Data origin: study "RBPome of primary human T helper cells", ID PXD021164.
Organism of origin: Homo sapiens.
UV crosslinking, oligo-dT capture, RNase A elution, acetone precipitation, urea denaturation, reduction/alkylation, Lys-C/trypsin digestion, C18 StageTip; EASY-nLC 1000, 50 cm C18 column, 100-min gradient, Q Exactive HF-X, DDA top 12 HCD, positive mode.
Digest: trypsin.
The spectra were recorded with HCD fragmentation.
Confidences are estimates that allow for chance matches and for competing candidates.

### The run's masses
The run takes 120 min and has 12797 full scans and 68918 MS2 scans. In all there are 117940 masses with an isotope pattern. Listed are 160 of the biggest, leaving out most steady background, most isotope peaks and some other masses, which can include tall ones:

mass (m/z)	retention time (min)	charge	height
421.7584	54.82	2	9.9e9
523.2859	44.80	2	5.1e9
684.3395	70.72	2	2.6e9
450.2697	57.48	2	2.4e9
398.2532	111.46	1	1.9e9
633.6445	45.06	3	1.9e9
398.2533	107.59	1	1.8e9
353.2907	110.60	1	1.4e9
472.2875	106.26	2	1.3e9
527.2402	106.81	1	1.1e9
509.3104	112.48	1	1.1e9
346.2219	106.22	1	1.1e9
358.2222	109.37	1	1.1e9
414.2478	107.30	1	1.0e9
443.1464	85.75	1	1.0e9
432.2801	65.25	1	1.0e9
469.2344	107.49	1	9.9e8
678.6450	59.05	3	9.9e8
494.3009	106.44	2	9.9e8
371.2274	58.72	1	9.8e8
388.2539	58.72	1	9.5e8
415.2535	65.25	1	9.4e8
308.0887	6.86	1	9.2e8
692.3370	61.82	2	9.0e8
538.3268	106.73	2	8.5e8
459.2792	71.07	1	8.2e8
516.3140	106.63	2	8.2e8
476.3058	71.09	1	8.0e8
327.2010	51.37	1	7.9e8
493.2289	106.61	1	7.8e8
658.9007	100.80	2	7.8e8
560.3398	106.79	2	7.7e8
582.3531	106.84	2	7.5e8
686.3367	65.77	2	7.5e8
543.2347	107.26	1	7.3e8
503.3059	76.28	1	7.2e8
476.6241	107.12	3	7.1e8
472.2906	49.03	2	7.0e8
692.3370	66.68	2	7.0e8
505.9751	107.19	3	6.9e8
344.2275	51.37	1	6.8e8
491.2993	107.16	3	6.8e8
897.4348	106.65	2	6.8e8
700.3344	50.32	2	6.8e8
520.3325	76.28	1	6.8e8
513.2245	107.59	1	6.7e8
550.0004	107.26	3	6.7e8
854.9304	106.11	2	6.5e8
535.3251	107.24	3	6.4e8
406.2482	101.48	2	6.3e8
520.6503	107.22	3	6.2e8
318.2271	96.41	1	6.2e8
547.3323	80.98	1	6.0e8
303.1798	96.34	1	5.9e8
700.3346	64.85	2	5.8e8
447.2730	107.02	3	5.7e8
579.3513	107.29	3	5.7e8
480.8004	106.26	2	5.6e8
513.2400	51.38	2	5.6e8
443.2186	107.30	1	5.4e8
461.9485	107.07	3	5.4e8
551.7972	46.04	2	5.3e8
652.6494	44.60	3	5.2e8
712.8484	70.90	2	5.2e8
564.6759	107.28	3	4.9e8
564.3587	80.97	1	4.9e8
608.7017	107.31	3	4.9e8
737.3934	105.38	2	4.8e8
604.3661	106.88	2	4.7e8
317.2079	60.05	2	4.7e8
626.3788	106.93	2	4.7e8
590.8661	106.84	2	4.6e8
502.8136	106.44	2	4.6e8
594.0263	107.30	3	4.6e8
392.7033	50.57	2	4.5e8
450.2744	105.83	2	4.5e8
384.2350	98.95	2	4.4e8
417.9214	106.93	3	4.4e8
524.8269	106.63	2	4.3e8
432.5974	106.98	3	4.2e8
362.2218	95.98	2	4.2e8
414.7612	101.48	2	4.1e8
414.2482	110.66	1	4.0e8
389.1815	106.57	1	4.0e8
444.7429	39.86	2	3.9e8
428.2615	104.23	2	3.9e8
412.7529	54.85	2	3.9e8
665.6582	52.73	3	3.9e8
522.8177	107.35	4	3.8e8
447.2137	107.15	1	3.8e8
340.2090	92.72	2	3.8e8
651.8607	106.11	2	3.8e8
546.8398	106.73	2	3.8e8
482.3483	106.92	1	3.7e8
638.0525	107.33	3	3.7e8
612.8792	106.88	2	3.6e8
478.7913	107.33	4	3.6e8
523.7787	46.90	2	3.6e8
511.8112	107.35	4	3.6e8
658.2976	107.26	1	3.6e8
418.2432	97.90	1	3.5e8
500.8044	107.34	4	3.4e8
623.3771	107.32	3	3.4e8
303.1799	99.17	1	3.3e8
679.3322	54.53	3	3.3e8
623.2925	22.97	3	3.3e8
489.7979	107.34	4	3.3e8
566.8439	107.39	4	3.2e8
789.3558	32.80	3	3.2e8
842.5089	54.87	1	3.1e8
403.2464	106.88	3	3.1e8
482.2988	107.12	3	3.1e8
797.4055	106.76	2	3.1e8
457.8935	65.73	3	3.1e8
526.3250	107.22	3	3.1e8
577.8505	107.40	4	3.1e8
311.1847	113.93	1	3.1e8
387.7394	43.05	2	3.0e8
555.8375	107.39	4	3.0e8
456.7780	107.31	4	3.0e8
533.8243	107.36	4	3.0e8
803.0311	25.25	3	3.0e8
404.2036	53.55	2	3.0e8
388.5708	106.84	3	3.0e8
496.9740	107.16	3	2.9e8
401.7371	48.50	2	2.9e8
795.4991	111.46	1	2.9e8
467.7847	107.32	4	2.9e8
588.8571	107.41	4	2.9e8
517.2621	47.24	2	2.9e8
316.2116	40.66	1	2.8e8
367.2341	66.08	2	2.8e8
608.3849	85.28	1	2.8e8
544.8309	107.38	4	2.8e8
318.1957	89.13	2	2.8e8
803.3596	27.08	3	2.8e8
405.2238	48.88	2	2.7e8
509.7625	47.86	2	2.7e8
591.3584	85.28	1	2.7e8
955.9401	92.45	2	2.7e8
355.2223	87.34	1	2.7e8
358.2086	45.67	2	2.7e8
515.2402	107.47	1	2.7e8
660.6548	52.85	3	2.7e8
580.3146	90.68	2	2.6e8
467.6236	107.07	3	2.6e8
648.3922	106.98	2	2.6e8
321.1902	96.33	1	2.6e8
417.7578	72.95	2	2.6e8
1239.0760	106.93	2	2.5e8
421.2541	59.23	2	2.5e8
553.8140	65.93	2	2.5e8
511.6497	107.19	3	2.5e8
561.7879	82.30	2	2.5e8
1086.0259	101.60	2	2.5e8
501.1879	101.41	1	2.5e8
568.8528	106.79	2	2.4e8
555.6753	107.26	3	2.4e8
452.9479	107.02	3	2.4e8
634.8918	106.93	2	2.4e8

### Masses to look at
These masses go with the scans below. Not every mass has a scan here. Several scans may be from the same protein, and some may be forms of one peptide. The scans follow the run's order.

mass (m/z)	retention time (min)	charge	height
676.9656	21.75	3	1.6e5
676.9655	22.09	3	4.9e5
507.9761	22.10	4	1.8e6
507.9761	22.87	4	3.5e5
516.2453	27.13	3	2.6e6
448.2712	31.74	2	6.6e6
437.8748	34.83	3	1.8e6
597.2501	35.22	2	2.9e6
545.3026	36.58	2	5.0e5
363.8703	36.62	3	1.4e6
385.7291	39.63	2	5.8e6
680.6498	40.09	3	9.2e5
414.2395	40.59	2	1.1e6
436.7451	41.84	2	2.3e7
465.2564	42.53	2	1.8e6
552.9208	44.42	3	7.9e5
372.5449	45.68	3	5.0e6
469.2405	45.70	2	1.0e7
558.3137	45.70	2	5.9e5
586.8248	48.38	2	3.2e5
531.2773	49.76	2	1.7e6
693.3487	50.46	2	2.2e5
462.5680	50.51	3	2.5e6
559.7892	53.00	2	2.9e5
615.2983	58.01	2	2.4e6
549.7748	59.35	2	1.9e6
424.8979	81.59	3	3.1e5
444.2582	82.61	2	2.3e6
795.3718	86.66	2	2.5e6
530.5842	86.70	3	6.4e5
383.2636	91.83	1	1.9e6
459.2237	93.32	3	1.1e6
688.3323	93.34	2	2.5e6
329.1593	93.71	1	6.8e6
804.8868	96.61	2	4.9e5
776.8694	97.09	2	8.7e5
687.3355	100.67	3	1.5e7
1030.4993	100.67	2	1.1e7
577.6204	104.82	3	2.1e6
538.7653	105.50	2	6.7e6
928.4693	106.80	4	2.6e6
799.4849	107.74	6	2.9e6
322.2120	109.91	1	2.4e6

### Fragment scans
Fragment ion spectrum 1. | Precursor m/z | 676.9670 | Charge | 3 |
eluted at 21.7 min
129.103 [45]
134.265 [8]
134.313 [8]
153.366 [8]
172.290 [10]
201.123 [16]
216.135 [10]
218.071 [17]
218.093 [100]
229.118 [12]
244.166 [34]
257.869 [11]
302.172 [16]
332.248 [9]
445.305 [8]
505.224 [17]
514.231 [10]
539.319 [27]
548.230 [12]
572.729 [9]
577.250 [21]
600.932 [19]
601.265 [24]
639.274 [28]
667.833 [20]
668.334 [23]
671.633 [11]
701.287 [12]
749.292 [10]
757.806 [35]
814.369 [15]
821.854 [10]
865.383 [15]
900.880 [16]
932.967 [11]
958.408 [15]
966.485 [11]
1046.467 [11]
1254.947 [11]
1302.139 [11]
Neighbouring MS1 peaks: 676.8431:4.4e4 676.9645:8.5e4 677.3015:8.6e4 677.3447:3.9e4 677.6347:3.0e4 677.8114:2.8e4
Matched peaks:
514.231 y9^2
757.806 y13^2
821.854 y14^2
865.383 y15^2
577.250 y15^3
900.880 y16^2
600.932 y16^3
958.408 y17^2
639.274 y17^3
229.118 b2
505.224 y9-H2O^2
749.292 y13-NH3^2
201.123 a2
601.265 y16^3 13C
Ranking:
1) IDASKNEEDEGH(+57.02)SNSSPR (0.30)
2) IDASKNEEDE(+57.02)GHSNSSPR (0.05)
Protein: Heterogeneous nuclear ribonucleoprotein D0 (HNRNPD, Q14103), if the peptide is right

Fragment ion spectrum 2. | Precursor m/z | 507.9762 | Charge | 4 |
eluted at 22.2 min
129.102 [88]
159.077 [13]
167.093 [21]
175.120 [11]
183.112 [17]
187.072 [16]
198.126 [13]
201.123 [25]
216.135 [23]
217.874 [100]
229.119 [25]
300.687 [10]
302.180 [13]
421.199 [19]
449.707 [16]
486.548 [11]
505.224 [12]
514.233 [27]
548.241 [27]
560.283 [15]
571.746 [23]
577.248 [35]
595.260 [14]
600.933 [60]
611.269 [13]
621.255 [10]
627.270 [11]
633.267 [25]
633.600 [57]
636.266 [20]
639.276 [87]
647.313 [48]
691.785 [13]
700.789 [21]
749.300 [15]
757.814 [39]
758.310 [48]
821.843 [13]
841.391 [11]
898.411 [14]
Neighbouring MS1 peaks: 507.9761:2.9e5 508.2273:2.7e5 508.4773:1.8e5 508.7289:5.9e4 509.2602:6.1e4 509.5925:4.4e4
Matched peaks:
175.120 y1
560.283 y5
647.313 y6
841.391 y7
421.199 y7^2
898.411 y8
449.707 y8^2
514.233 y9^2
571.746 y10^2
636.266 y11^2
700.789 y12^2
757.814 y13^2
821.843 y14^2
548.241 y14^3
577.248 y15^3
600.933 y16^3
639.276 y17^3
229.119 b2
691.785 b12^2
505.224 y9-H2O^2
627.270 y11-H2O^2
749.300 y13-NH3^2
201.123 a2
159.077 int. AS
187.072 int. DA
216.135 int. SK
758.310 y13^2 13C
Ranking:
1) IDASKNEEDEGH(+57.02)SNSSPR (0.90)
Protein: Heterogeneous nuclear ribonucleoprotein D0 (HNRNPD, Q14103)

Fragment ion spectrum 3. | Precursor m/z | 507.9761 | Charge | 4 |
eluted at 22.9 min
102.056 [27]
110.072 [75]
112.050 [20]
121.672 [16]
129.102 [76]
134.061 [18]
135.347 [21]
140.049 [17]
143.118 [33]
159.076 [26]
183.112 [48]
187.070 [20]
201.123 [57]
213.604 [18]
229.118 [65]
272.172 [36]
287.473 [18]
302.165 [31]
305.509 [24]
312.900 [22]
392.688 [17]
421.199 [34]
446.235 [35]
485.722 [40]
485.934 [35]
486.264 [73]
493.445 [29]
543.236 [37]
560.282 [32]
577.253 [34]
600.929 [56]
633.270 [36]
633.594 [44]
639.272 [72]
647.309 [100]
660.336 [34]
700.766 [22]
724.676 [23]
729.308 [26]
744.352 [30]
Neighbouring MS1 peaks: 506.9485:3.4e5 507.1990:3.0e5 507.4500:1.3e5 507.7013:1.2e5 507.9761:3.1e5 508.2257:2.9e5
Matched peaks:
272.172 y2
446.235 y4
560.282 y5
647.309 y6
392.688 y7^2
421.199 y8^2
485.722 y9^2
543.236 y10^2
577.253 y15^3
600.929 y16^3
639.272 y17^3
229.118 b2
201.123 a2
159.076 int. AS
187.070 int. DA
102.056 immonium E
110.072 immonium H
Ranking:
1) IDASKNE(+57.02)EDEGHSNSSPR (0.25)
2) IDASKNEE(+57.02)DEGHSNSSPR (0.25)
3) (+57.02)-IDASKNEEDEGHSNSSPR (0.15)
4) IDASK(+57.02)NEEDEGHSNSSPR (0.10)
Protein: Heterogeneous nuclear ribonucleoprotein D0 (HNRNPD, Q14103), if the peptide is right

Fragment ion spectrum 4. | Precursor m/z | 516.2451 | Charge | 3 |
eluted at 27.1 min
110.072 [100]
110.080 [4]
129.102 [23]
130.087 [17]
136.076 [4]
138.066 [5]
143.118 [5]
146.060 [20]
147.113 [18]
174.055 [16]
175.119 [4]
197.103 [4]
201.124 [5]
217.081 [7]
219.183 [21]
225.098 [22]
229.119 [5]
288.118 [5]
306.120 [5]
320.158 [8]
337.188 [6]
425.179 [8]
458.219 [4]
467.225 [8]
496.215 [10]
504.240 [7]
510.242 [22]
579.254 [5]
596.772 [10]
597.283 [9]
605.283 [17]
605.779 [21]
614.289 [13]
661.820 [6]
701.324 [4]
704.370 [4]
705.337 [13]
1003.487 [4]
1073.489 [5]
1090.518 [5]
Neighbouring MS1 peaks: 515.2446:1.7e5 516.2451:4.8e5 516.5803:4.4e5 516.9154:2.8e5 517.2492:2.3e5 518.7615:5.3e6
Matched peaks:
147.113 y1
337.188 y2
661.820 y11^2
705.337 y12^2
225.098 b2
425.179 b4
496.215 b5
605.779 b11^2
129.102 y1-H2O
130.087 y1-NH3
320.158 y2-NH3
467.225 y7-NH3^2
579.254 b6-H2O
596.772 b11-H2O^2
197.103 a2
510.242 prec-H2O^3
217.081 int. SE
288.118 int. SEA
110.072 immonium H
Ranking:
1) HSEAATAQREEW(+3.99)K (0.90)
Protein: Heterogeneous nuclear ribonucleoprotein D0 (HNRNPD, Q14103)

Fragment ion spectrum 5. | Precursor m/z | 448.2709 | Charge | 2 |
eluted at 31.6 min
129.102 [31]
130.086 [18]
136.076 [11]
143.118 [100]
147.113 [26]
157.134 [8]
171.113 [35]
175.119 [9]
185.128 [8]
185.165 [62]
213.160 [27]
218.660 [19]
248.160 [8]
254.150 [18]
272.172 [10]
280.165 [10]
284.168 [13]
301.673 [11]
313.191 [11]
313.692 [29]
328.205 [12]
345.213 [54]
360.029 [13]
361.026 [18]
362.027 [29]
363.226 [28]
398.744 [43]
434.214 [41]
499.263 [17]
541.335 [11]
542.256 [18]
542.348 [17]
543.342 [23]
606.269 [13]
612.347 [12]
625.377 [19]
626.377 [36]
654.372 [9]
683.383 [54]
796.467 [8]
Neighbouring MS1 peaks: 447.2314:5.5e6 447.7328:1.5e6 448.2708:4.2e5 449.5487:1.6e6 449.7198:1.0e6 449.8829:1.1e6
Matched peaks:
147.113 y1
499.263 y4
612.347 y5
683.383 y6
796.467 y7
213.160 b2
129.102 y1-H2O
130.086 y1-NH3
185.165 a2
Ranking:
1) VLALSQHK (0.99)
Protein: Pumilio homolog 2 (PUM2, Q8TB72)

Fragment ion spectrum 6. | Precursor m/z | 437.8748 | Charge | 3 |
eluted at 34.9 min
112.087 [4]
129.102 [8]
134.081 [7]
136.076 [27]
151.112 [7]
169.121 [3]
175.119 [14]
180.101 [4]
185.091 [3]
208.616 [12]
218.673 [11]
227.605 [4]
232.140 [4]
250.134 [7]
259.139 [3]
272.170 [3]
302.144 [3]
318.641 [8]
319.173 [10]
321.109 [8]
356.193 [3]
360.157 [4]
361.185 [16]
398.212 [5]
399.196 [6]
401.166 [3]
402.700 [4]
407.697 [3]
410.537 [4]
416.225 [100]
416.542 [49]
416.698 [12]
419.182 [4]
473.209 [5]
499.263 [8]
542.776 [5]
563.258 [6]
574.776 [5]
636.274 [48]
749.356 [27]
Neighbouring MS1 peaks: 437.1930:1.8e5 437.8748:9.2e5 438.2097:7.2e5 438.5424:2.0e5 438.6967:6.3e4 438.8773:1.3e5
Matched peaks:
175.119 y1
232.140 y2
319.173 y3
416.225 y4
208.616 y4^2
563.258 y5
574.776 y10^2
636.274 b5
318.641 b5^2
749.356 b6
302.144 y3-NH3
398.212 y4-H2O
399.196 y4-NH3
499.263 y5-CH4SO
542.776 y10-CH4SO^2
416.542 prec-CH4SO^3
185.091 int. PS
473.209 int. NRSD
112.087 immonium R-NH3
136.076 immonium Y
Ranking:
1) YNRSDIM(+15.99)PSGR (0.99)
Protein: Pumilio homolog 2 (PUM2, Q8TB72)

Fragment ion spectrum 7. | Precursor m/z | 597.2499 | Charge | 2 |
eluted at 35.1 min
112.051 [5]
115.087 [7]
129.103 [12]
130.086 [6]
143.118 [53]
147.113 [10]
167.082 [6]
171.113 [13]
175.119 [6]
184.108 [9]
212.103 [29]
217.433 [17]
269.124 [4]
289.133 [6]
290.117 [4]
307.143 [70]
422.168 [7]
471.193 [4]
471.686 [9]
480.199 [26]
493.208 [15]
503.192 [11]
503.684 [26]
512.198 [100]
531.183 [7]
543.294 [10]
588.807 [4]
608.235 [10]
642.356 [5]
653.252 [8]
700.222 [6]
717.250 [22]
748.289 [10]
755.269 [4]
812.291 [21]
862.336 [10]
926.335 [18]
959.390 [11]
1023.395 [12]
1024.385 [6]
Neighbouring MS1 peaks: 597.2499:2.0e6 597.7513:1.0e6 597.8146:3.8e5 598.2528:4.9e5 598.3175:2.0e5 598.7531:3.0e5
Matched peaks:
147.113 y1
307.143 y2
422.168 y3
493.208 y4
608.235 y5
755.269 y6
812.291 y7
926.335 y8
1023.395 y9
512.198 y9^2
171.113 b2
129.103 y1-H2O
130.086 y1-NH3
289.133 y2-H2O
290.117 y2-NH3
748.289 y7-CH4SO
862.336 y8-CH4SO
959.390 y9-CH4SO
480.199 y9-CH4SO^2
503.192 y9-H2O^2
503.684 y9-NH3^2
143.118 a2
184.108 int. PN-CO
212.103 int. PN
269.124 int. PNG
531.183 int. PNGM(+15.99)D
Ranking:
1) GLPNGM(+15.99)DADC(+57.02)K (0.99)
Protein: Pumilio homolog 2 (PUM2, Q8TB72)

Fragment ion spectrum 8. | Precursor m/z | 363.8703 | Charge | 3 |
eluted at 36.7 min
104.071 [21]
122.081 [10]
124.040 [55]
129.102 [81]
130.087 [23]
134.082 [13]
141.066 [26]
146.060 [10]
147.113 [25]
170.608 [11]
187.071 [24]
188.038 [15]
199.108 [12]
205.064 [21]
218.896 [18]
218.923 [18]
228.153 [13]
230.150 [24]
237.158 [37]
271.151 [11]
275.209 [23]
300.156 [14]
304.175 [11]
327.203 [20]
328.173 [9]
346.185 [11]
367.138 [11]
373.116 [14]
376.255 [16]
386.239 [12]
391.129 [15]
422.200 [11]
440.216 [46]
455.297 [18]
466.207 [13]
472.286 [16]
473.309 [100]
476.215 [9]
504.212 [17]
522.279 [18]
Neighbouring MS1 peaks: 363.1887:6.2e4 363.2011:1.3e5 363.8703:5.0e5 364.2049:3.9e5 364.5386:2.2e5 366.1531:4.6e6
Matched peaks:
147.113 y1
275.209 y2
376.255 y3
473.309 y4
237.158 y4^2
205.064 b2
391.129 b4
504.212 b5
129.102 y1-H2O
130.087 y1-NH3
455.297 y4-H2O
228.153 y4-H2O^2
141.066 b2-CH4SO
373.116 b4-H2O
440.216 b5-CH4SO
476.215 a5
300.156 int. GEL
327.203 int. PTK
Ranking:
1) GM(+15.99)GELLPTKK (0.99)
Protein: Pumilio homolog 2 (PUM2, Q8TB72)

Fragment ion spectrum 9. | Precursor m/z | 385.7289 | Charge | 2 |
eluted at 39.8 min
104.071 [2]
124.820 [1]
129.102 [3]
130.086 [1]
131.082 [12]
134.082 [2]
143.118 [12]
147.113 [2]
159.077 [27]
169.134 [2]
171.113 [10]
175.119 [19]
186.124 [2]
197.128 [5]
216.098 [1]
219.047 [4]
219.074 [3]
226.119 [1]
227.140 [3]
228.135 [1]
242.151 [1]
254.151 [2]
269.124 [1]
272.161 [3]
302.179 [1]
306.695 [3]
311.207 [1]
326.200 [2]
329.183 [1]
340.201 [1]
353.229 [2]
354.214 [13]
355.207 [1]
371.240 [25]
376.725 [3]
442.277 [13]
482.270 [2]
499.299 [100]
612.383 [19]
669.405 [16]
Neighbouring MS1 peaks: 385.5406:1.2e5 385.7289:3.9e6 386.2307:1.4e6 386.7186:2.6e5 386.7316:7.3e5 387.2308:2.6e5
Matched peaks:
175.119 y1
371.240 y3
442.277 y4
499.299 y5
612.383 y6
306.695 y6^2
669.405 y7
159.077 b2
272.161 b3
329.183 b4
353.229 y3-H2O
354.214 y3-NH3
482.270 y5-NH3
254.151 b3-H2O
131.082 a2
376.725 prec-H2O^2
143.118 int. GL-CO
169.134 int. PV-CO
171.113 int. GL
197.128 int. PV
226.119 int. GAP
228.135 int. GLG
242.151 int. LGA
Ranking:
1) TGLGAPVR (0.95)
Protein: Pumilio homolog 2 (PUM2, Q8TB72)

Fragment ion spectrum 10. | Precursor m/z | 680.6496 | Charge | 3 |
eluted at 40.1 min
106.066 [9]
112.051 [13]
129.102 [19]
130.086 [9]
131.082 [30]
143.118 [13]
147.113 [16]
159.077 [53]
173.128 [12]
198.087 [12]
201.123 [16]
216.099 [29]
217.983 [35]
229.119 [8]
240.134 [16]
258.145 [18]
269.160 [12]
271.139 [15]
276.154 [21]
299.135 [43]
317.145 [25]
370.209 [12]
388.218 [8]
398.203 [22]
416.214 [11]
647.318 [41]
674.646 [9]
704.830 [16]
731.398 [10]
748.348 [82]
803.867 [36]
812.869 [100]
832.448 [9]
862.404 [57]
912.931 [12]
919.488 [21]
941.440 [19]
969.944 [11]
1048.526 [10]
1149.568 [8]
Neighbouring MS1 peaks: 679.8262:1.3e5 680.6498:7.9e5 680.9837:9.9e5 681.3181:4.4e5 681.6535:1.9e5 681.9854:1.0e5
Matched peaks:
147.113 y1
276.154 y2
731.398 y6
832.448 y7
919.488 y8
1048.526 y9
1149.568 y10
647.318 y12^2
704.830 y13^2
748.348 y14^2
812.869 y15^2
862.404 y16^2
912.931 y17^2
941.440 y18^2
969.944 y19^2
159.077 b2
216.099 b3
317.145 b4
416.214 b5
129.102 y1-H2O
130.086 y1-NH3
258.145 y2-H2O
803.867 y15-H2O^2
198.087 b3-H2O
299.135 b4-H2O
398.203 b5-H2O
131.082 a2
388.218 a5
674.646 prec-H2O^3
173.128 int. TV-CO
201.123 int. TV
229.119 int. VE
Ranking:
1) TGGTVESDGSTESTGRLEEK (0.99)
Protein: Trinucleotide repeat-containing gene 6A protein (TNRC6A, Q8NDV7)

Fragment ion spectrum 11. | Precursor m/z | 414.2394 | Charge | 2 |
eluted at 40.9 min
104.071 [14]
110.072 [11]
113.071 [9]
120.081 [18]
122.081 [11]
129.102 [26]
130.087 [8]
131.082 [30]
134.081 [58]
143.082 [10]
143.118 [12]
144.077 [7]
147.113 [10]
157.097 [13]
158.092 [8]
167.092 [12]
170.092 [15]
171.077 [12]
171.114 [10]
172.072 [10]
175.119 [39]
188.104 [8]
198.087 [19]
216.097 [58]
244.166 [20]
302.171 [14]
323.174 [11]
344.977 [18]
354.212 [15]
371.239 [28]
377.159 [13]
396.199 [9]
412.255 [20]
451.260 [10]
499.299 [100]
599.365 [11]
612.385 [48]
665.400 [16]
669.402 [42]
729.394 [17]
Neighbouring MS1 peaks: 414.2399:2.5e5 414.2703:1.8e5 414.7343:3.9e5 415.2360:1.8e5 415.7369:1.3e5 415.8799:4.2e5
Against scan 9, this peptide measures about 57.02 Da heavier. The peaks in common include scan 9's y1, y3, y5, y6 and y7. Shifted by that mass: that scan's b2 to 216.097.
Matched peaks:
175.119 y1
371.239 y3
499.299 y5
612.385 y6
669.402 y7
216.097 b2
158.092 y1-NH3
354.212 y3-NH3
198.087 b2-H2O
131.082 a1
188.104 a2
143.118 int. GL-CO
171.114 int. GL
Ranking:
1) (+57.02)-TGLGAPVR (0.85)
Protein: Pumilio homolog 2 (PUM2, Q8TB72)

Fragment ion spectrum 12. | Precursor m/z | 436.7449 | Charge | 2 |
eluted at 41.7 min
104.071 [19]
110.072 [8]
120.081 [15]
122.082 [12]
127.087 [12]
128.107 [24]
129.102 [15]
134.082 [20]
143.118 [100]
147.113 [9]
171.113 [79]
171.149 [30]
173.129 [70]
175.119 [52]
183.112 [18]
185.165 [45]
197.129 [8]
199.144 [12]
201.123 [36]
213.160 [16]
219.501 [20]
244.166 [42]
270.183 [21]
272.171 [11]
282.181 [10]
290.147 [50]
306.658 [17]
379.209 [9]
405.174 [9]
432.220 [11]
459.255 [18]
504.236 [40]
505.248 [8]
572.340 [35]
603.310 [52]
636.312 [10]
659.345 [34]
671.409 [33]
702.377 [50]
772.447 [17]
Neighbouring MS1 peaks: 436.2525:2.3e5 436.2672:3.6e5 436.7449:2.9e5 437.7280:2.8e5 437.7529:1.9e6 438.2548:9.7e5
Matched peaks:
175.119 y1
290.147 y2
405.174 y3
504.236 y4
603.310 y5
702.377 y6
171.113 b2
270.183 b3
143.118 a2
171.149 int. VV-CO
199.144 int. VV
Ranking:
1) AVVVVDDR (0.99)
Protein: Paraspeckle component 1 (PSPC1, Q8WXF1)

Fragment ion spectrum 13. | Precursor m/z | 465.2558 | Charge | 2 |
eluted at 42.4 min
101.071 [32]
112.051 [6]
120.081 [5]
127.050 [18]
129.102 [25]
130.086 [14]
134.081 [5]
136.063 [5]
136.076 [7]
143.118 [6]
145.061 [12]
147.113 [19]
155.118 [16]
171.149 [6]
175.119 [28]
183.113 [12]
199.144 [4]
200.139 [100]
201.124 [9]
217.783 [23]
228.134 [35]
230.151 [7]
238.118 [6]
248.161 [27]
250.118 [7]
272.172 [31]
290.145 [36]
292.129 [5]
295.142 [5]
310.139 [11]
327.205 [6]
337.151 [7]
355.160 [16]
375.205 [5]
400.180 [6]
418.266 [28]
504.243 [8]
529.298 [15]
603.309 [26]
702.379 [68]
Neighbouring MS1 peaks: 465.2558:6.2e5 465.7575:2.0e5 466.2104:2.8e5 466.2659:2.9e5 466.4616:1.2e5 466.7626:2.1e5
Against scan 12, the neutral mass is about 57.02 Da heavier. Recurring here: that scan's y1, y2, y4, y5 and y6. Moved by the same mass: scan 12's b2 to 228.134, b3 to 327.205.
Matched peaks:
175.119 y1
290.145 y2
504.243 y4
603.309 y5
702.379 y6
228.134 b2
327.205 b3
101.071 a1
200.139 a2
171.149 int. VV-CO
199.144 int. VV
Ranking:
1) (+57.02)-AVVVVDDR (0.70)
Protein: Paraspeckle component 1 (PSPC1, Q8WXF1), if the peptide is right

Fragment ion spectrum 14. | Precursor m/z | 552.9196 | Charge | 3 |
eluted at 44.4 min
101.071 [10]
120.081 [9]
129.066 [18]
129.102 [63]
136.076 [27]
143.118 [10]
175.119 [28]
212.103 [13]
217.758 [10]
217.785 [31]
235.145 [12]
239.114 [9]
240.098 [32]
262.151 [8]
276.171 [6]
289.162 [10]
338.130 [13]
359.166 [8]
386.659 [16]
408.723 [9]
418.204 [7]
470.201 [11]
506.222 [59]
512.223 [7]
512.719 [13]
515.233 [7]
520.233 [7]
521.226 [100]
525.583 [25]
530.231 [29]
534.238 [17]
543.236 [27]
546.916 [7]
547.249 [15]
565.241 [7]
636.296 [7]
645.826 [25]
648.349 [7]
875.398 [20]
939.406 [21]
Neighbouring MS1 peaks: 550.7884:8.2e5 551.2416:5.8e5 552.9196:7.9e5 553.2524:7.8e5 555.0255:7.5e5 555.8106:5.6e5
Matched peaks:
175.119 y1
289.162 y2
418.204 y3
565.241 y4
939.406 y7
470.201 y7^2
636.296 y10^2
875.398 y7-CH4SO
239.114 b2-H2O
240.098 b2-NH3
101.071 a1
546.916 prec-H2O^3
547.249 prec-NH3^3
120.081 immonium F
136.076 immonium Y
Ranking:
1) QQEGFKPNYM(+15.99)ENR (0.99)
Protein: Paraspeckle component 1 (PSPC1, Q8WXF1)

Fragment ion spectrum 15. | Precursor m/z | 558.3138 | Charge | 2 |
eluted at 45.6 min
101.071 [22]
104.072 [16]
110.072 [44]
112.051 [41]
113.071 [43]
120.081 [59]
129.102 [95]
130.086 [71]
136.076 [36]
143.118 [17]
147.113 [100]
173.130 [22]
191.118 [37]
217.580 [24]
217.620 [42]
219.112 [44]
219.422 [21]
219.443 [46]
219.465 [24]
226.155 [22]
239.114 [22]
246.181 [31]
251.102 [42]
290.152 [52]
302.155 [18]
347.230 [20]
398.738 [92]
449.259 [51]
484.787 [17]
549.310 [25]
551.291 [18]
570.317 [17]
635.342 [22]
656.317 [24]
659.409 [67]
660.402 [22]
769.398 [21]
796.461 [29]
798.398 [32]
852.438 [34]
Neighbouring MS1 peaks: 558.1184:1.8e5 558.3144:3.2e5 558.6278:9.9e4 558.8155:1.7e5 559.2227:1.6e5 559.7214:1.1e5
Matched peaks:
147.113 y1
246.181 y2
347.230 y3
659.409 y7
796.461 y8
398.738 y8^2
449.259 y9^2
484.787 y10^2
219.112 b2
656.317 b7
769.398 b8
129.102 y1-H2O
130.086 y1-NH3
302.155 b3-H2O
852.438 b9-H2O
191.118 a2
549.310 prec-H2O^2
239.114 int. TH
110.072 immonium H
120.081 immonium F
Ranking:
1) FATHGAALTVK (0.99)
Protein: Paraspeckle component 1 (PSPC1, Q8WXF1)

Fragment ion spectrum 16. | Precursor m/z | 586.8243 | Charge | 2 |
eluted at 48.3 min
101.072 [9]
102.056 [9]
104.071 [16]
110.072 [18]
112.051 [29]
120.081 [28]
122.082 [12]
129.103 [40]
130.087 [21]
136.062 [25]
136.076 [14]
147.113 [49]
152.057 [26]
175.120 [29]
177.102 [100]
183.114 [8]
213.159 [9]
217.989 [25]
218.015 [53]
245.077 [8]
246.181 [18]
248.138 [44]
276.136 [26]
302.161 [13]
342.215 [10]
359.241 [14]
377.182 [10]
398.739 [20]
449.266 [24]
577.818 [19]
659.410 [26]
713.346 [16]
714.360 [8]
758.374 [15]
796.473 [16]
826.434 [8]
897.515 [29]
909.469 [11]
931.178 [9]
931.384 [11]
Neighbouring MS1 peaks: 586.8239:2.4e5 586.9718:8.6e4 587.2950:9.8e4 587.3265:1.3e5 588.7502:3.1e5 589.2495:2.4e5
Against scan 15, the neutral mass is about 57.02 Da heavier. Recurring here: that scan's y1, y2, y7, y8, y8^2 and y9^2. Shifted by that mass: that scan's b2 to 276.136, b7 to 713.346, b8 to 826.434.
Matched peaks:
147.113 y1
246.181 y2
659.410 y7
796.473 y8
398.739 y8^2
897.515 y9
449.266 y9^2
276.136 b2
377.182 b3
713.346 b7
826.434 b8
129.103 y1-H2O
130.087 y1-NH3
909.469 b9-H2O
177.102 a1
248.138 a2
577.818 prec-H2O^2
110.072 immonium H
120.081 immonium F
Ranking:
1) (+57.02)-FATHGAALTVK (0.70)
Protein: Paraspeckle component 1 (PSPC1, Q8WXF1), if the peptide is right

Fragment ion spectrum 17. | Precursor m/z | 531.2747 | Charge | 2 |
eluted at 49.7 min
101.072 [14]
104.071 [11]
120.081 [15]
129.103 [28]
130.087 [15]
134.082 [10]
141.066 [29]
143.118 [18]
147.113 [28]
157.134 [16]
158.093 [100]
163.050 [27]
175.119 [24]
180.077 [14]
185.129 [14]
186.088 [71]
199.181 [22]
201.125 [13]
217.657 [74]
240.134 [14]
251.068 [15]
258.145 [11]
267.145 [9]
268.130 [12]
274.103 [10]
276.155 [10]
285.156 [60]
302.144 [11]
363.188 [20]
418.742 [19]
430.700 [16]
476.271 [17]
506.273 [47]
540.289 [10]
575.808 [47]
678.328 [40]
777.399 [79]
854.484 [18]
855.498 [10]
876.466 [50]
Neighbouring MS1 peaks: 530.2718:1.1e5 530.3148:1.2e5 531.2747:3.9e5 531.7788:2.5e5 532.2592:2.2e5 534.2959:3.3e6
Matched peaks:
147.113 y1
276.155 y2
363.188 y3
476.271 y4
678.328 y6
777.399 y7
876.466 y8
186.088 b2
285.156 b3
129.103 y1-H2O
130.087 y1-NH3
258.145 y2-H2O
267.145 b3-H2O
268.130 b3-NH3
158.093 a2
201.125 int. LS
Ranking:
1) NAVVSDLSEK (0.99)
Protein: Trinucleotide repeat-containing gene 6A protein (TNRC6A, Q8NDV7)

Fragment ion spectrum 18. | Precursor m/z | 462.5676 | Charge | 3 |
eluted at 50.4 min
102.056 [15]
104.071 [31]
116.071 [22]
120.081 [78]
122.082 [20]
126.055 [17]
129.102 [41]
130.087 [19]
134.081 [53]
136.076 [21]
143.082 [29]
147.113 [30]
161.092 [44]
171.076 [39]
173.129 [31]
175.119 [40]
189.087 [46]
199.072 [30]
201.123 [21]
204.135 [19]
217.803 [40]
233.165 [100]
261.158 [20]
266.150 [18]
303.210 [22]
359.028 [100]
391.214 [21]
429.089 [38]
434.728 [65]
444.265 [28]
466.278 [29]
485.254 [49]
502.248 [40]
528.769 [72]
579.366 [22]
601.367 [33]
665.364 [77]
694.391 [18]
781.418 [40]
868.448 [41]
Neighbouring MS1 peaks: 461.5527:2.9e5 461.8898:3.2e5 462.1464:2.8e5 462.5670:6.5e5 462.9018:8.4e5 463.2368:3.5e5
Matched peaks:
175.119 y1
303.210 y2
466.278 y3
579.366 y4
694.391 y5
781.418 y6
391.214 y6^2
868.448 y7
434.728 y7^2
485.254 y8^2
528.769 y9^2
199.072 b2-H2O
102.056 a1
189.087 a2
136.076 immonium Y
Ranking:
1) ESLSTSSDLYKR (0.99)
Protein: Pumilio homolog 2 (PUM2, Q8TB72)

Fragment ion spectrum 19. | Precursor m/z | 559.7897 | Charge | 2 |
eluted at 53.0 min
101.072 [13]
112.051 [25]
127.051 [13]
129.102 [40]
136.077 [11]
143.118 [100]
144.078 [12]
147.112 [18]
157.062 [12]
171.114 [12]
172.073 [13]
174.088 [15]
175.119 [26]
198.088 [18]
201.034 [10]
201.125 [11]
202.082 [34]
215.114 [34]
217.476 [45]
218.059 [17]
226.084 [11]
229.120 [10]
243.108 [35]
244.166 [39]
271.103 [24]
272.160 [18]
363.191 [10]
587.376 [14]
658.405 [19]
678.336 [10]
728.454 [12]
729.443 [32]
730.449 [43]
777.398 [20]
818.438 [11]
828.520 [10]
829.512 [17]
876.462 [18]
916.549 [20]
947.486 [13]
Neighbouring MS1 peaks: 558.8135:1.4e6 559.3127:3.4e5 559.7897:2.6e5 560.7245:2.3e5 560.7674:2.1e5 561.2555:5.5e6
Against scan 17, this peptide measures about 57.03 Da heavier. Shared peaks include scan 17's y1, y3, y6, y7 and y8.
Matched peaks:
147.112 y1
363.191 y3
678.336 y6
777.398 y7
876.462 y8
947.486 y9
172.073 b1
243.108 b2
129.102 y1-H2O
226.084 b2-NH3
144.078 a1
215.114 a2
Ranking:
1) (+57.02)-NAVVSDLSEK (0.85)
Protein: Trinucleotide repeat-containing gene 6A protein (TNRC6A, Q8NDV7)

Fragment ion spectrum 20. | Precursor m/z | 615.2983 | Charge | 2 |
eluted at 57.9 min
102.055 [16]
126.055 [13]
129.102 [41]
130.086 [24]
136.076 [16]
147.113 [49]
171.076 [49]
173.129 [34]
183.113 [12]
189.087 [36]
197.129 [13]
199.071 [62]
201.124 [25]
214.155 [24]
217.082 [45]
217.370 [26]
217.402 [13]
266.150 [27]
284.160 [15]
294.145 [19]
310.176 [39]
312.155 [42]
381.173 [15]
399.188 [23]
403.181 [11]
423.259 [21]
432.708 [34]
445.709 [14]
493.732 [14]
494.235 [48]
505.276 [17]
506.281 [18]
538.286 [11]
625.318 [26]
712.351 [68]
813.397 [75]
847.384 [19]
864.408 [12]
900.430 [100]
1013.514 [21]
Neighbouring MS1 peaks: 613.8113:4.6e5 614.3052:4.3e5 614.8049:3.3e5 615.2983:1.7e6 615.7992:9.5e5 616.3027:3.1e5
Relative to scan 18, this peptide measures about 156.10 Da lighter. Moved by the same mass: scan 18's y2 to 147.113 (y1 here), y3 to 310.176 (y2 here), y4 to 423.259 (y3 here), y5 to 538.286 (y4 here), y6 to 625.318 (y5 here).
Matched peaks:
147.113 y1
310.176 y2
423.259 y3
538.286 y4
625.318 y5
712.351 y6
813.397 y7
900.430 y8
1013.514 y9
217.082 b2
129.102 y1-H2O
130.086 y1-NH3
199.071 b2-H2O
312.155 b3-H2O
399.188 b4-H2O
102.055 a1
189.087 a2
173.129 int. SL-CO
183.113 int. SL-H2O
201.124 int. SL
403.181 int. SSDL
136.076 immonium Y
Ranking:
1) ESLSTSSDLYK (0.99)
Protein: Pumilio homolog 2 (PUM2, Q8TB72)

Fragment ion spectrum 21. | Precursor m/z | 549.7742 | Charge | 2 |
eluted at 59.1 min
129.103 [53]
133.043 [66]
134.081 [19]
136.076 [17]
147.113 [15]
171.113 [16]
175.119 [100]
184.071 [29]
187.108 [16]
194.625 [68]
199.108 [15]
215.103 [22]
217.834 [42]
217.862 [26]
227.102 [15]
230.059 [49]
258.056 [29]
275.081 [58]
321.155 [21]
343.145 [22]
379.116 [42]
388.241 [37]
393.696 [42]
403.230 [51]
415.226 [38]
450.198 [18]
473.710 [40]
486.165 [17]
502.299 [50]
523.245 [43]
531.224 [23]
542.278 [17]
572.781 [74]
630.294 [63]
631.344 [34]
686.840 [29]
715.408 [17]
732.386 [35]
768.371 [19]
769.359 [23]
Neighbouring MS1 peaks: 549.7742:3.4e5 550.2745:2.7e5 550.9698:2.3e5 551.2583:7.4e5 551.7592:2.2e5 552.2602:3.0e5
Matched peaks:
175.119 y1
403.230 y3
502.299 y4
631.344 y5
732.386 y6
415.226 y7^2
450.198 b5-H2O
Ranking:
1) (-17.03)-QASPTEVVER (0.99)
Protein: Pumilio homolog 2 (PUM2, Q8TB72)

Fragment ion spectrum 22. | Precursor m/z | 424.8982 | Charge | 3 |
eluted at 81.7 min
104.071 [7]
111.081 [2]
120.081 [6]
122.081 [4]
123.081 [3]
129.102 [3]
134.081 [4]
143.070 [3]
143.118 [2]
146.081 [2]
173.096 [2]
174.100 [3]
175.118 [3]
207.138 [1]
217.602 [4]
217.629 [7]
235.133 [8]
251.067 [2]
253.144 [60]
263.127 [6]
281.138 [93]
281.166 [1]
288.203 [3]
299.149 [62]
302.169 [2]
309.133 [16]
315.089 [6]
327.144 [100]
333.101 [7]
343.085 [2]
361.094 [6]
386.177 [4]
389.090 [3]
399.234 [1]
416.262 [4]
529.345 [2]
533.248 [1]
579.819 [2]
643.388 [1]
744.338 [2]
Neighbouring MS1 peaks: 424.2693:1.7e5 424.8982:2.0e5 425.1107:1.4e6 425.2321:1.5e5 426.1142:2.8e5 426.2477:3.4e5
Matched peaks:
175.118 y1
288.203 y2
416.262 y3
529.345 y4
643.388 y5
579.819 y9^2
386.177 b3
533.248 b4
744.338 b6
399.234 y3-NH3
120.081 immonium F
Ranking:
1) NN(+0.98)RFPNLQLR (0.80)
2) N(+0.98)NRFPNLQLR (0.10)
Protein: Pumilio homolog 2 (PUM2, Q8TB72)

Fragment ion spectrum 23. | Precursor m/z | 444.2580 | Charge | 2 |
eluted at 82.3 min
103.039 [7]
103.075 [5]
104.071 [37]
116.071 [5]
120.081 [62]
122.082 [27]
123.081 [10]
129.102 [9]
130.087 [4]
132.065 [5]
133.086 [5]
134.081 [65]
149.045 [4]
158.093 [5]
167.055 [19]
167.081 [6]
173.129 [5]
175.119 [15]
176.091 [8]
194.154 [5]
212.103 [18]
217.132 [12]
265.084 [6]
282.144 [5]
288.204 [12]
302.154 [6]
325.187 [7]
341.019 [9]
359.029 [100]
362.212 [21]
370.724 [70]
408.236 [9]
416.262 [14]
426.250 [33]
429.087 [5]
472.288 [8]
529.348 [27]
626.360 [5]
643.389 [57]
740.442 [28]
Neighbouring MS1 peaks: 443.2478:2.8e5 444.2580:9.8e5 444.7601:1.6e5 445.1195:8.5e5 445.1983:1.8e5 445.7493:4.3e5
Matched peaks:
175.119 y1
288.204 y2
416.262 y3
529.348 y4
643.389 y5
740.442 y6
370.724 y6^2
158.093 y1-NH3
626.360 y5-NH3
362.212 y6-NH3^2
217.132 a2
212.103 int. PN
325.187 int. PNL
120.081 immonium F
Ranking:
1) FPNLQLR (0.99)
Protein: Pumilio homolog 2 (PUM2, Q8TB72)

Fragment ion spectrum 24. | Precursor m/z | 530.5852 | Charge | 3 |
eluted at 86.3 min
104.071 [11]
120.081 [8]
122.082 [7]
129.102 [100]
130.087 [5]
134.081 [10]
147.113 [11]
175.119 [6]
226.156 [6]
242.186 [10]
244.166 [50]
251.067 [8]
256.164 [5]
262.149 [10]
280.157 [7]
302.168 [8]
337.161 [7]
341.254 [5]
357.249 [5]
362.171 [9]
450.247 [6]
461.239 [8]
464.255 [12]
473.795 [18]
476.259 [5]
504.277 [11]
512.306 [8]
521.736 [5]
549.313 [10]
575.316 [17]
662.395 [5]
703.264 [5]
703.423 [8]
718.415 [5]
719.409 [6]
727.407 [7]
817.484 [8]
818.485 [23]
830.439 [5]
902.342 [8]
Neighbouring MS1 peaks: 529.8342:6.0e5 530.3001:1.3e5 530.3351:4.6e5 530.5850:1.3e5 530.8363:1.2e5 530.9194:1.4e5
Matched peaks:
175.119 y1
262.149 y2
504.277 y4
575.316 y5
703.264 b5
902.342 b7
120.081 immonium F
Ranking:
1) (+42.01)-M(+15.99)NHDFQALALESR (0.90)
Protein: Pumilio homolog 2 (PUM2, Q8TB72)
Probable second peptide in the scan: IKVDFVIPK (2+, m/z 529.83): y1 147.113, b2 242.186, y2 244.166, b3 341.254, y3 357.249, y6 718.415, y7 817.484

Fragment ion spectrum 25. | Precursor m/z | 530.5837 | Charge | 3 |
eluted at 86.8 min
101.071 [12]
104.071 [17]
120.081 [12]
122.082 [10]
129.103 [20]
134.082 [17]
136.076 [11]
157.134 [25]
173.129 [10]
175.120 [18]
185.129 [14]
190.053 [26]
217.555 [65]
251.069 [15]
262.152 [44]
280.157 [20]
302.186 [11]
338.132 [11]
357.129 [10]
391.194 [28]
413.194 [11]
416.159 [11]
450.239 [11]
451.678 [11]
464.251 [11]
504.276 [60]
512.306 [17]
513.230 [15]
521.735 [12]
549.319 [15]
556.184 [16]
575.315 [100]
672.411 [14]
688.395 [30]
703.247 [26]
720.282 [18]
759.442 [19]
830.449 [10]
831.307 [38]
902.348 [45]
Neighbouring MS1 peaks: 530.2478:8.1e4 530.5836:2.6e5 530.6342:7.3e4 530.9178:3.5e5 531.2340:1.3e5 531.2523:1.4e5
The same precursor as scan 24. Shared peaks include scan 24's b5, b7, y1, y2, y4 and y5.
Matched peaks:
175.120 y1
262.152 y2
391.194 y3
504.276 y4
575.315 y5
688.395 y6
759.442 y7
190.053 b1
556.184 b4
703.247 b5
831.307 b6
416.159 b6^2
902.348 b7
451.678 b7^2
157.134 int. AL-CO
185.129 int. AL
101.071 immonium Q
120.081 immonium F
Ranking:
1) (+42.01)-M(+15.99)NHDFQALALESR (0.99)
Protein: Pumilio homolog 2 (PUM2, Q8TB72)

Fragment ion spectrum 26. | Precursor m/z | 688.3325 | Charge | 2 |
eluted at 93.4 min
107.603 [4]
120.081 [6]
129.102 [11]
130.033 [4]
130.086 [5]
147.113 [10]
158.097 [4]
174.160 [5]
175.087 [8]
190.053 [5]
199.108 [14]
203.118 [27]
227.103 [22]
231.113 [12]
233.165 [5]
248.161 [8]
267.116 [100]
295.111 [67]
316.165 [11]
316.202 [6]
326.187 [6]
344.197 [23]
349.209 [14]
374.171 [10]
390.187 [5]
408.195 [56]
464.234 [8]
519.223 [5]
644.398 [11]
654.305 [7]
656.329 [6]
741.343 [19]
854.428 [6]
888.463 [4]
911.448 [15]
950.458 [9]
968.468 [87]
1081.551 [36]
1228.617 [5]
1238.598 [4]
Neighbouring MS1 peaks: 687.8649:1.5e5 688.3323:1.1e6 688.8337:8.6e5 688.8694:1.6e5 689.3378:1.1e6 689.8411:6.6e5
Matched peaks:
147.113 y1
248.161 y2
349.209 y3
464.234 y4
654.305 y5
741.343 y6
854.428 y7
911.448 y8
968.468 y9
1081.551 y10
1228.617 y11
295.111 b2
408.195 b3
129.102 y1-H2O
130.086 y1-NH3
950.458 y9-H2O
231.113 b2-CH4SO
344.197 b3-CH4SO
390.187 b3-H2O
267.116 a2
656.329 prec-CH4SO^2
120.081 immonium F
Ranking:
1) M(+15.99)FIGGLSW(+3.99)DTTK (0.90)
Protein: Heterogeneous nuclear ribonucleoprotein D0 (HNRNPD, Q14103)

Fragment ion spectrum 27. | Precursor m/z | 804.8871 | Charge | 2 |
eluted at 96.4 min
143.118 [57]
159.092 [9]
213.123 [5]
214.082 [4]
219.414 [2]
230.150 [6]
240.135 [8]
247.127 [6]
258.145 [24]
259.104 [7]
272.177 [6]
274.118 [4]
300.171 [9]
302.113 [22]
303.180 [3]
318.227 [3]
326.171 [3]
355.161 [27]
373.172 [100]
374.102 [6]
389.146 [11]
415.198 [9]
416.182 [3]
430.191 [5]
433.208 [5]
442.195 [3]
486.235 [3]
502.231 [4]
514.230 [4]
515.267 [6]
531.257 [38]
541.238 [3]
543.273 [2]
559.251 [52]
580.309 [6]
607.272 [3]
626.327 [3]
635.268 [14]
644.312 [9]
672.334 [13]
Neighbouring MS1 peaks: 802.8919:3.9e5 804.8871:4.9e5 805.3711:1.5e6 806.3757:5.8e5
Matched peaks:
644.312 y6
259.104 b2
580.309 y6-CH4SO
Ranking:
1) (+57.02)-NSPDLGPIGGPPNGM(+15.99)L (0.30)
2) (+57.02)-NSPDLGPIGGP(+15.99)PNGML (0.05)
Protein: Pumilio homolog 2 (PUM2, Q8TB72), if the peptide is right

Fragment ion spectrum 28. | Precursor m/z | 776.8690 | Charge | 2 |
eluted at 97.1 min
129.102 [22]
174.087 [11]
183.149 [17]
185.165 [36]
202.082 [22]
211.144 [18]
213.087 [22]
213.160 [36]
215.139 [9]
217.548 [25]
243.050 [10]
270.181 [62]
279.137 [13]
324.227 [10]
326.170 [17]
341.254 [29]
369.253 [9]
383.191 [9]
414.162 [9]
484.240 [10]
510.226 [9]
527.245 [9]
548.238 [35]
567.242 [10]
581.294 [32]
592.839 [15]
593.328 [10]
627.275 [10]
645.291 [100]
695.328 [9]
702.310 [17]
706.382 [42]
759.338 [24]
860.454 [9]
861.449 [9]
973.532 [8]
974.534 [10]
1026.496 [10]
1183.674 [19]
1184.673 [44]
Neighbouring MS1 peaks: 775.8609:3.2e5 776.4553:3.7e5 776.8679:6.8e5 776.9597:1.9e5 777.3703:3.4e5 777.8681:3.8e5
Matched peaks:
279.137 y2
548.238 y5
645.291 y6
702.310 y7
759.338 y8
1026.496 y11
202.082 b2
414.162 b4
527.245 b5
215.139 y2-CH4SO
484.240 y5-CH4SO
581.294 y6-CH4SO
567.242 b6-NH3
174.087 a2
326.170 int. PDL
383.191 int. PDLG
593.328 int. PDLGPI
Ranking:
1) NSPDLGPIGGPPN(+0.98)GM(+15.99)L (0.95)
Protein: Pumilio homolog 2 (PUM2, Q8TB72)

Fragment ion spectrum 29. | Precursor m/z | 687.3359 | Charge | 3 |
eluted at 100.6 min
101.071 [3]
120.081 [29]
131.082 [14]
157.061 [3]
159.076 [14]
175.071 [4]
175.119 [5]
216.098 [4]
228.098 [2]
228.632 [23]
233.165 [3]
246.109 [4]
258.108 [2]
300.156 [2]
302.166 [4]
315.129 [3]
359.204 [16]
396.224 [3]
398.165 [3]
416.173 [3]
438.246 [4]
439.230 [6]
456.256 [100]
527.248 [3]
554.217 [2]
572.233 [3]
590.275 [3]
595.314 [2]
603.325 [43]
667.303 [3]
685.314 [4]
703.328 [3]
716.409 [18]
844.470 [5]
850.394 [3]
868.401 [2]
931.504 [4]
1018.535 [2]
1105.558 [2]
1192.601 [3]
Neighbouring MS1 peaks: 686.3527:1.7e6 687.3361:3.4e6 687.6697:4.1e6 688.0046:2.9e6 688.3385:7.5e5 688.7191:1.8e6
Matched peaks:
175.119 y1
359.204 y3
456.256 y4
228.632 y4^2
603.325 y5
302.166 y5^2
716.409 y6
844.470 y7
931.504 y8
1018.535 y9
1105.558 y10
1192.601 y11
159.076 b2
246.109 b3
868.401 b9
438.246 y4-H2O
439.230 y4-NH3
228.098 b3-H2O
315.129 b4-H2O
703.328 b8-H2O
850.394 b9-H2O
131.082 a2
157.061 int. SS-H2O
175.071 int. SS
216.098 int. SQ
101.071 immonium Q
120.081 immonium F
Ranking:
1) SASSTSSLFSSSSQLFPPSR (0.99)
Protein: Pumilio homolog 2 (PUM2, Q8TB72)

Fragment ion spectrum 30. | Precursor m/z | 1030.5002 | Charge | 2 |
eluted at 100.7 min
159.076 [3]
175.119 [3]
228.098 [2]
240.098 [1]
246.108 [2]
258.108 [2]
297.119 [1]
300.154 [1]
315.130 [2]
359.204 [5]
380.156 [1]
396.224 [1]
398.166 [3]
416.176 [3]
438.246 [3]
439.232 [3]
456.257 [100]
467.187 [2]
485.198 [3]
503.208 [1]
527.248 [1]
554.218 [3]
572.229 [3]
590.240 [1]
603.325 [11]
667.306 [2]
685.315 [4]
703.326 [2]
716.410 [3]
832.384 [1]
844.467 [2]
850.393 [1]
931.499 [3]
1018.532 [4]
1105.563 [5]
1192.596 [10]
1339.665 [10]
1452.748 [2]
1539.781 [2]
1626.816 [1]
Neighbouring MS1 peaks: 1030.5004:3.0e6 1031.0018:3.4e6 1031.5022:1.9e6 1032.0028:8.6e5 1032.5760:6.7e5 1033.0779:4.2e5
The same neutral mass as scan 29, at another charge and at about the same time. Recurring here: scan 29's y4, y5, y6, y7, y8, y9, y10 and y11.
Matched peaks:
175.119 y1
359.204 y3
456.257 y4
603.325 y5
716.410 y6
844.467 y7
931.499 y8
1018.532 y9
1105.563 y10
1192.596 y11
1339.665 y12
1452.748 y13
1539.781 y14
1626.816 y15
159.076 b2
246.108 b3
438.246 y4-H2O
439.232 y4-NH3
228.098 b3-H2O
315.130 b4-H2O
416.176 b5-H2O
503.208 b6-H2O
590.240 b7-H2O
703.326 b8-H2O
850.393 b9-H2O
Ranking:
1) SASSTSSLFSSSSQLFPPSR (0.99)
Protein: Pumilio homolog 2 (PUM2, Q8TB72)

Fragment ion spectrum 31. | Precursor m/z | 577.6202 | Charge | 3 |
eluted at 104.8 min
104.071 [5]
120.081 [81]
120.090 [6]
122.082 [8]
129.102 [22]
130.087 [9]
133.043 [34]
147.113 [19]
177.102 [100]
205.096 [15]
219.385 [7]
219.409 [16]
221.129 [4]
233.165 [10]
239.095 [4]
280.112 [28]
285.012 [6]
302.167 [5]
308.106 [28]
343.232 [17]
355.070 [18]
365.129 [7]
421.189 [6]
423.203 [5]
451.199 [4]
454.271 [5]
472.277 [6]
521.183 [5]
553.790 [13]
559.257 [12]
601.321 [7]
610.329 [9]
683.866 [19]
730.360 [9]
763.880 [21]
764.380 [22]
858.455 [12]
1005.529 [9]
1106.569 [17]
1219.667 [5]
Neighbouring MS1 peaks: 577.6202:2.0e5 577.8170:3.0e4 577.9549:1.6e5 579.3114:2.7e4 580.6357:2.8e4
Matched peaks:
147.113 y1
343.232 y3
472.277 y4
601.321 y5
730.360 y6
858.455 y7
1005.529 y8
1106.569 y9
553.790 y9^2
1219.667 y10
610.329 y10^2
683.866 y11^2
763.880 y12^2
205.096 b2
365.129 b3
129.102 y1-H2O
130.087 y1-NH3
454.271 y4-H2O
177.102 a2
280.112 int. FC(+57.02)-CO
308.106 int. FC(+57.02)
421.189 int. C(+57.02)FI
120.081 immonium F
133.043 immonium C(cam)
764.380 y12^2 13C
Ranking:
1) GFC(+57.02)FITFKEEEPVK (0.99)
Protein: Heterogeneous nuclear ribonucleoprotein D0 (HNRNPD, Q14103)

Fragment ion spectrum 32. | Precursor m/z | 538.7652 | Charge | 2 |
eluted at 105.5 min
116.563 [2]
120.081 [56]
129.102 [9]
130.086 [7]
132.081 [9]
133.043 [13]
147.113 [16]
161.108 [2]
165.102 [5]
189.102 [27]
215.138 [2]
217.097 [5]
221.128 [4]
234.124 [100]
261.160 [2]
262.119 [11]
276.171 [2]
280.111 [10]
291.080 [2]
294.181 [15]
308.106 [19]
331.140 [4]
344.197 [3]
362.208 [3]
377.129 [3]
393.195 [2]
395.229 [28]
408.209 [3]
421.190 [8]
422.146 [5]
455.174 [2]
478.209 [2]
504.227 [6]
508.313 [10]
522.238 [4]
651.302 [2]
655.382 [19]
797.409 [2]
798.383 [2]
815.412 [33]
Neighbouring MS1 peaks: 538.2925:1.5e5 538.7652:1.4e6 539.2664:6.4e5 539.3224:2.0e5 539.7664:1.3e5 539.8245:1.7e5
Matched peaks:
147.113 y1
294.181 y2
395.229 y3
508.313 y4
655.382 y5
815.412 y6
408.209 y6^2
262.119 b2
422.146 b3
129.102 y1-H2O
130.086 y1-NH3
276.171 y2-H2O
797.409 y6-H2O
798.383 y6-NH3
234.124 a2
215.138 int. IT
261.160 int. FI
280.111 int. FC(+57.02)-CO
308.106 int. FC(+57.02)
344.197 int. FIT-H2O
362.208 int. FIT
421.190 int. C(+57.02)FI
455.174 int. FC(+57.02)F
522.238 int. C(+57.02)FIT
120.081 immonium F
133.043 immonium C(cam)
Ranking:
1) (+57.02)-GFC(+57.02)FITFK (0.70)
Protein: Heterogeneous nuclear ribonucleoprotein D0 (HNRNPD, Q14103), if the peptide is right

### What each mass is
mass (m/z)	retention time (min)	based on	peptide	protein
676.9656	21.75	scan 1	IDASKNEEDEGH(+57.02)SNSSPR (only a guess)	HNRNPD, if the peptide is right
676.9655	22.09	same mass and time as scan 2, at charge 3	IDASKNEEDEGH(+57.02)SNSSPR	HNRNPD
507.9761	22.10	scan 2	IDASKNEEDEGH(+57.02)SNSSPR	HNRNPD
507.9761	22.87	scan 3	IDASKNE(+57.02)EDEGHSNSSPR (only a guess)	HNRNPD, if the peptide is right
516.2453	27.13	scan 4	HSEAATAQREEW(+3.99)K	HNRNPD
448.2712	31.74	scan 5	VLALSQHK	PUM2
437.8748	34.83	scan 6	YNRSDIM(+15.99)PSGR	PUM2
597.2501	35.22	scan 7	GLPNGM(+15.99)DADC(+57.02)K	PUM2
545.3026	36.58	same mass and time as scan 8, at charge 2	GM(+15.99)GELLPTKK	PUM2
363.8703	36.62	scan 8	GM(+15.99)GELLPTKK	PUM2
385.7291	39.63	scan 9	TGLGAPVR	PUM2
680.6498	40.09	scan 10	TGGTVESDGSTESTGRLEEK	TNRC6A
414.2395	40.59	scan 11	(+57.02)-TGLGAPVR	PUM2
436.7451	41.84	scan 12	AVVVVDDR	PSPC1
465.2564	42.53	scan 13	(+57.02)-AVVVVDDR (uncertain)	PSPC1, if the peptide is right
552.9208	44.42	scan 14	QQEGFKPNYM(+15.99)ENR	PSPC1
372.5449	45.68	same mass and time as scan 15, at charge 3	FATHGAALTVK	PSPC1
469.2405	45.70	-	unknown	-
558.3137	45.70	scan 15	FATHGAALTVK	PSPC1
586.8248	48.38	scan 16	(+57.02)-FATHGAALTVK (uncertain)	PSPC1, if the peptide is right
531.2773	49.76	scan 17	NAVVSDLSEK	TNRC6A
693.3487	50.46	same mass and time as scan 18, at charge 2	ESLSTSSDLYKR	PUM2
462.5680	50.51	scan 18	ESLSTSSDLYKR	PUM2
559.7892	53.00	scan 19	(+57.02)-NAVVSDLSEK	TNRC6A
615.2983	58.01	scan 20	ESLSTSSDLYK	PUM2
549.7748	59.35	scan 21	(-17.03)-QASPTEVVER	PUM2
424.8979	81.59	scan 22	NN(+0.98)RFPNLQLR (site uncertain)	PUM2
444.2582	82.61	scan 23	FPNLQLR	PUM2
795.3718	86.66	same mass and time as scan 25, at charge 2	(+42.01)-M(+15.99)NHDFQALALESR	PUM2
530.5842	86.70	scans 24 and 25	(+42.01)-M(+15.99)NHDFQALALESR	PUM2
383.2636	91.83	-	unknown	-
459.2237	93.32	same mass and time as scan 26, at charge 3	M(+15.99)FIGGLSW(+3.99)DTTK	HNRNPD
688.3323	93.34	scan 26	M(+15.99)FIGGLSW(+3.99)DTTK	HNRNPD
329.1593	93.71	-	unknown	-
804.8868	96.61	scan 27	(+57.02)-NSPDLGPIGGPPNGM(+15.99)L (only a guess)	PUM2, if the peptide is right
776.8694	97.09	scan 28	NSPDLGPIGGPPN(+0.98)GM(+15.99)L	PUM2
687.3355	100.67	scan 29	SASSTSSLFSSSSQLFPPSR	PUM2
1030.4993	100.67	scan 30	SASSTSSLFSSSSQLFPPSR	PUM2
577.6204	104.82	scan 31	GFC(+57.02)FITFKEEEPVK	HNRNPD
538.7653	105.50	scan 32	(+57.02)-GFC(+57.02)FITFK (uncertain)	HNRNPD, if the peptide is right
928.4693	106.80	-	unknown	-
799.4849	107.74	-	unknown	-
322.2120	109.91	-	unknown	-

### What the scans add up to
- Scans 2, 4, 26 and 31: 4 peptides of Heterogeneous nuclear ribonucleoprotein D0 (HNRNPD, Q14103). These scans cover residues 68-110 and 224-237 of its 355 residues. Scans 1, 3 and 32 may belong here too.
- Scans 5, 6, 7, 8, 9, 11, 18, 20, 21, 22, 23, 24, 25, 28, 29 and 30: 13 peptides of Pumilio homolog 2 (PUM2, Q8TB72). These scans cover residues 1-23, 160-170, 180-189, 455-462, 586-597, 675-694, 697-707, 716-725, 949-956 and 1051-1066 of its 1066 residues. Scan 27 may belong here too.
- Scans 10, 17 and 19: 2 peptides of Trinucleotide repeat-containing gene 6A protein (TNRC6A, Q8NDV7). These scans cover residues 227-236 and 666-685 of its 1962 residues.
- Scans 12, 14 and 15: 3 peptides of Paraspeckle component 1 (PSPC1, Q8WXF1). These scans cover residues 151-161, 185-192 and 375-387 of its 523 residues. Scans 13 and 16 may belong here too.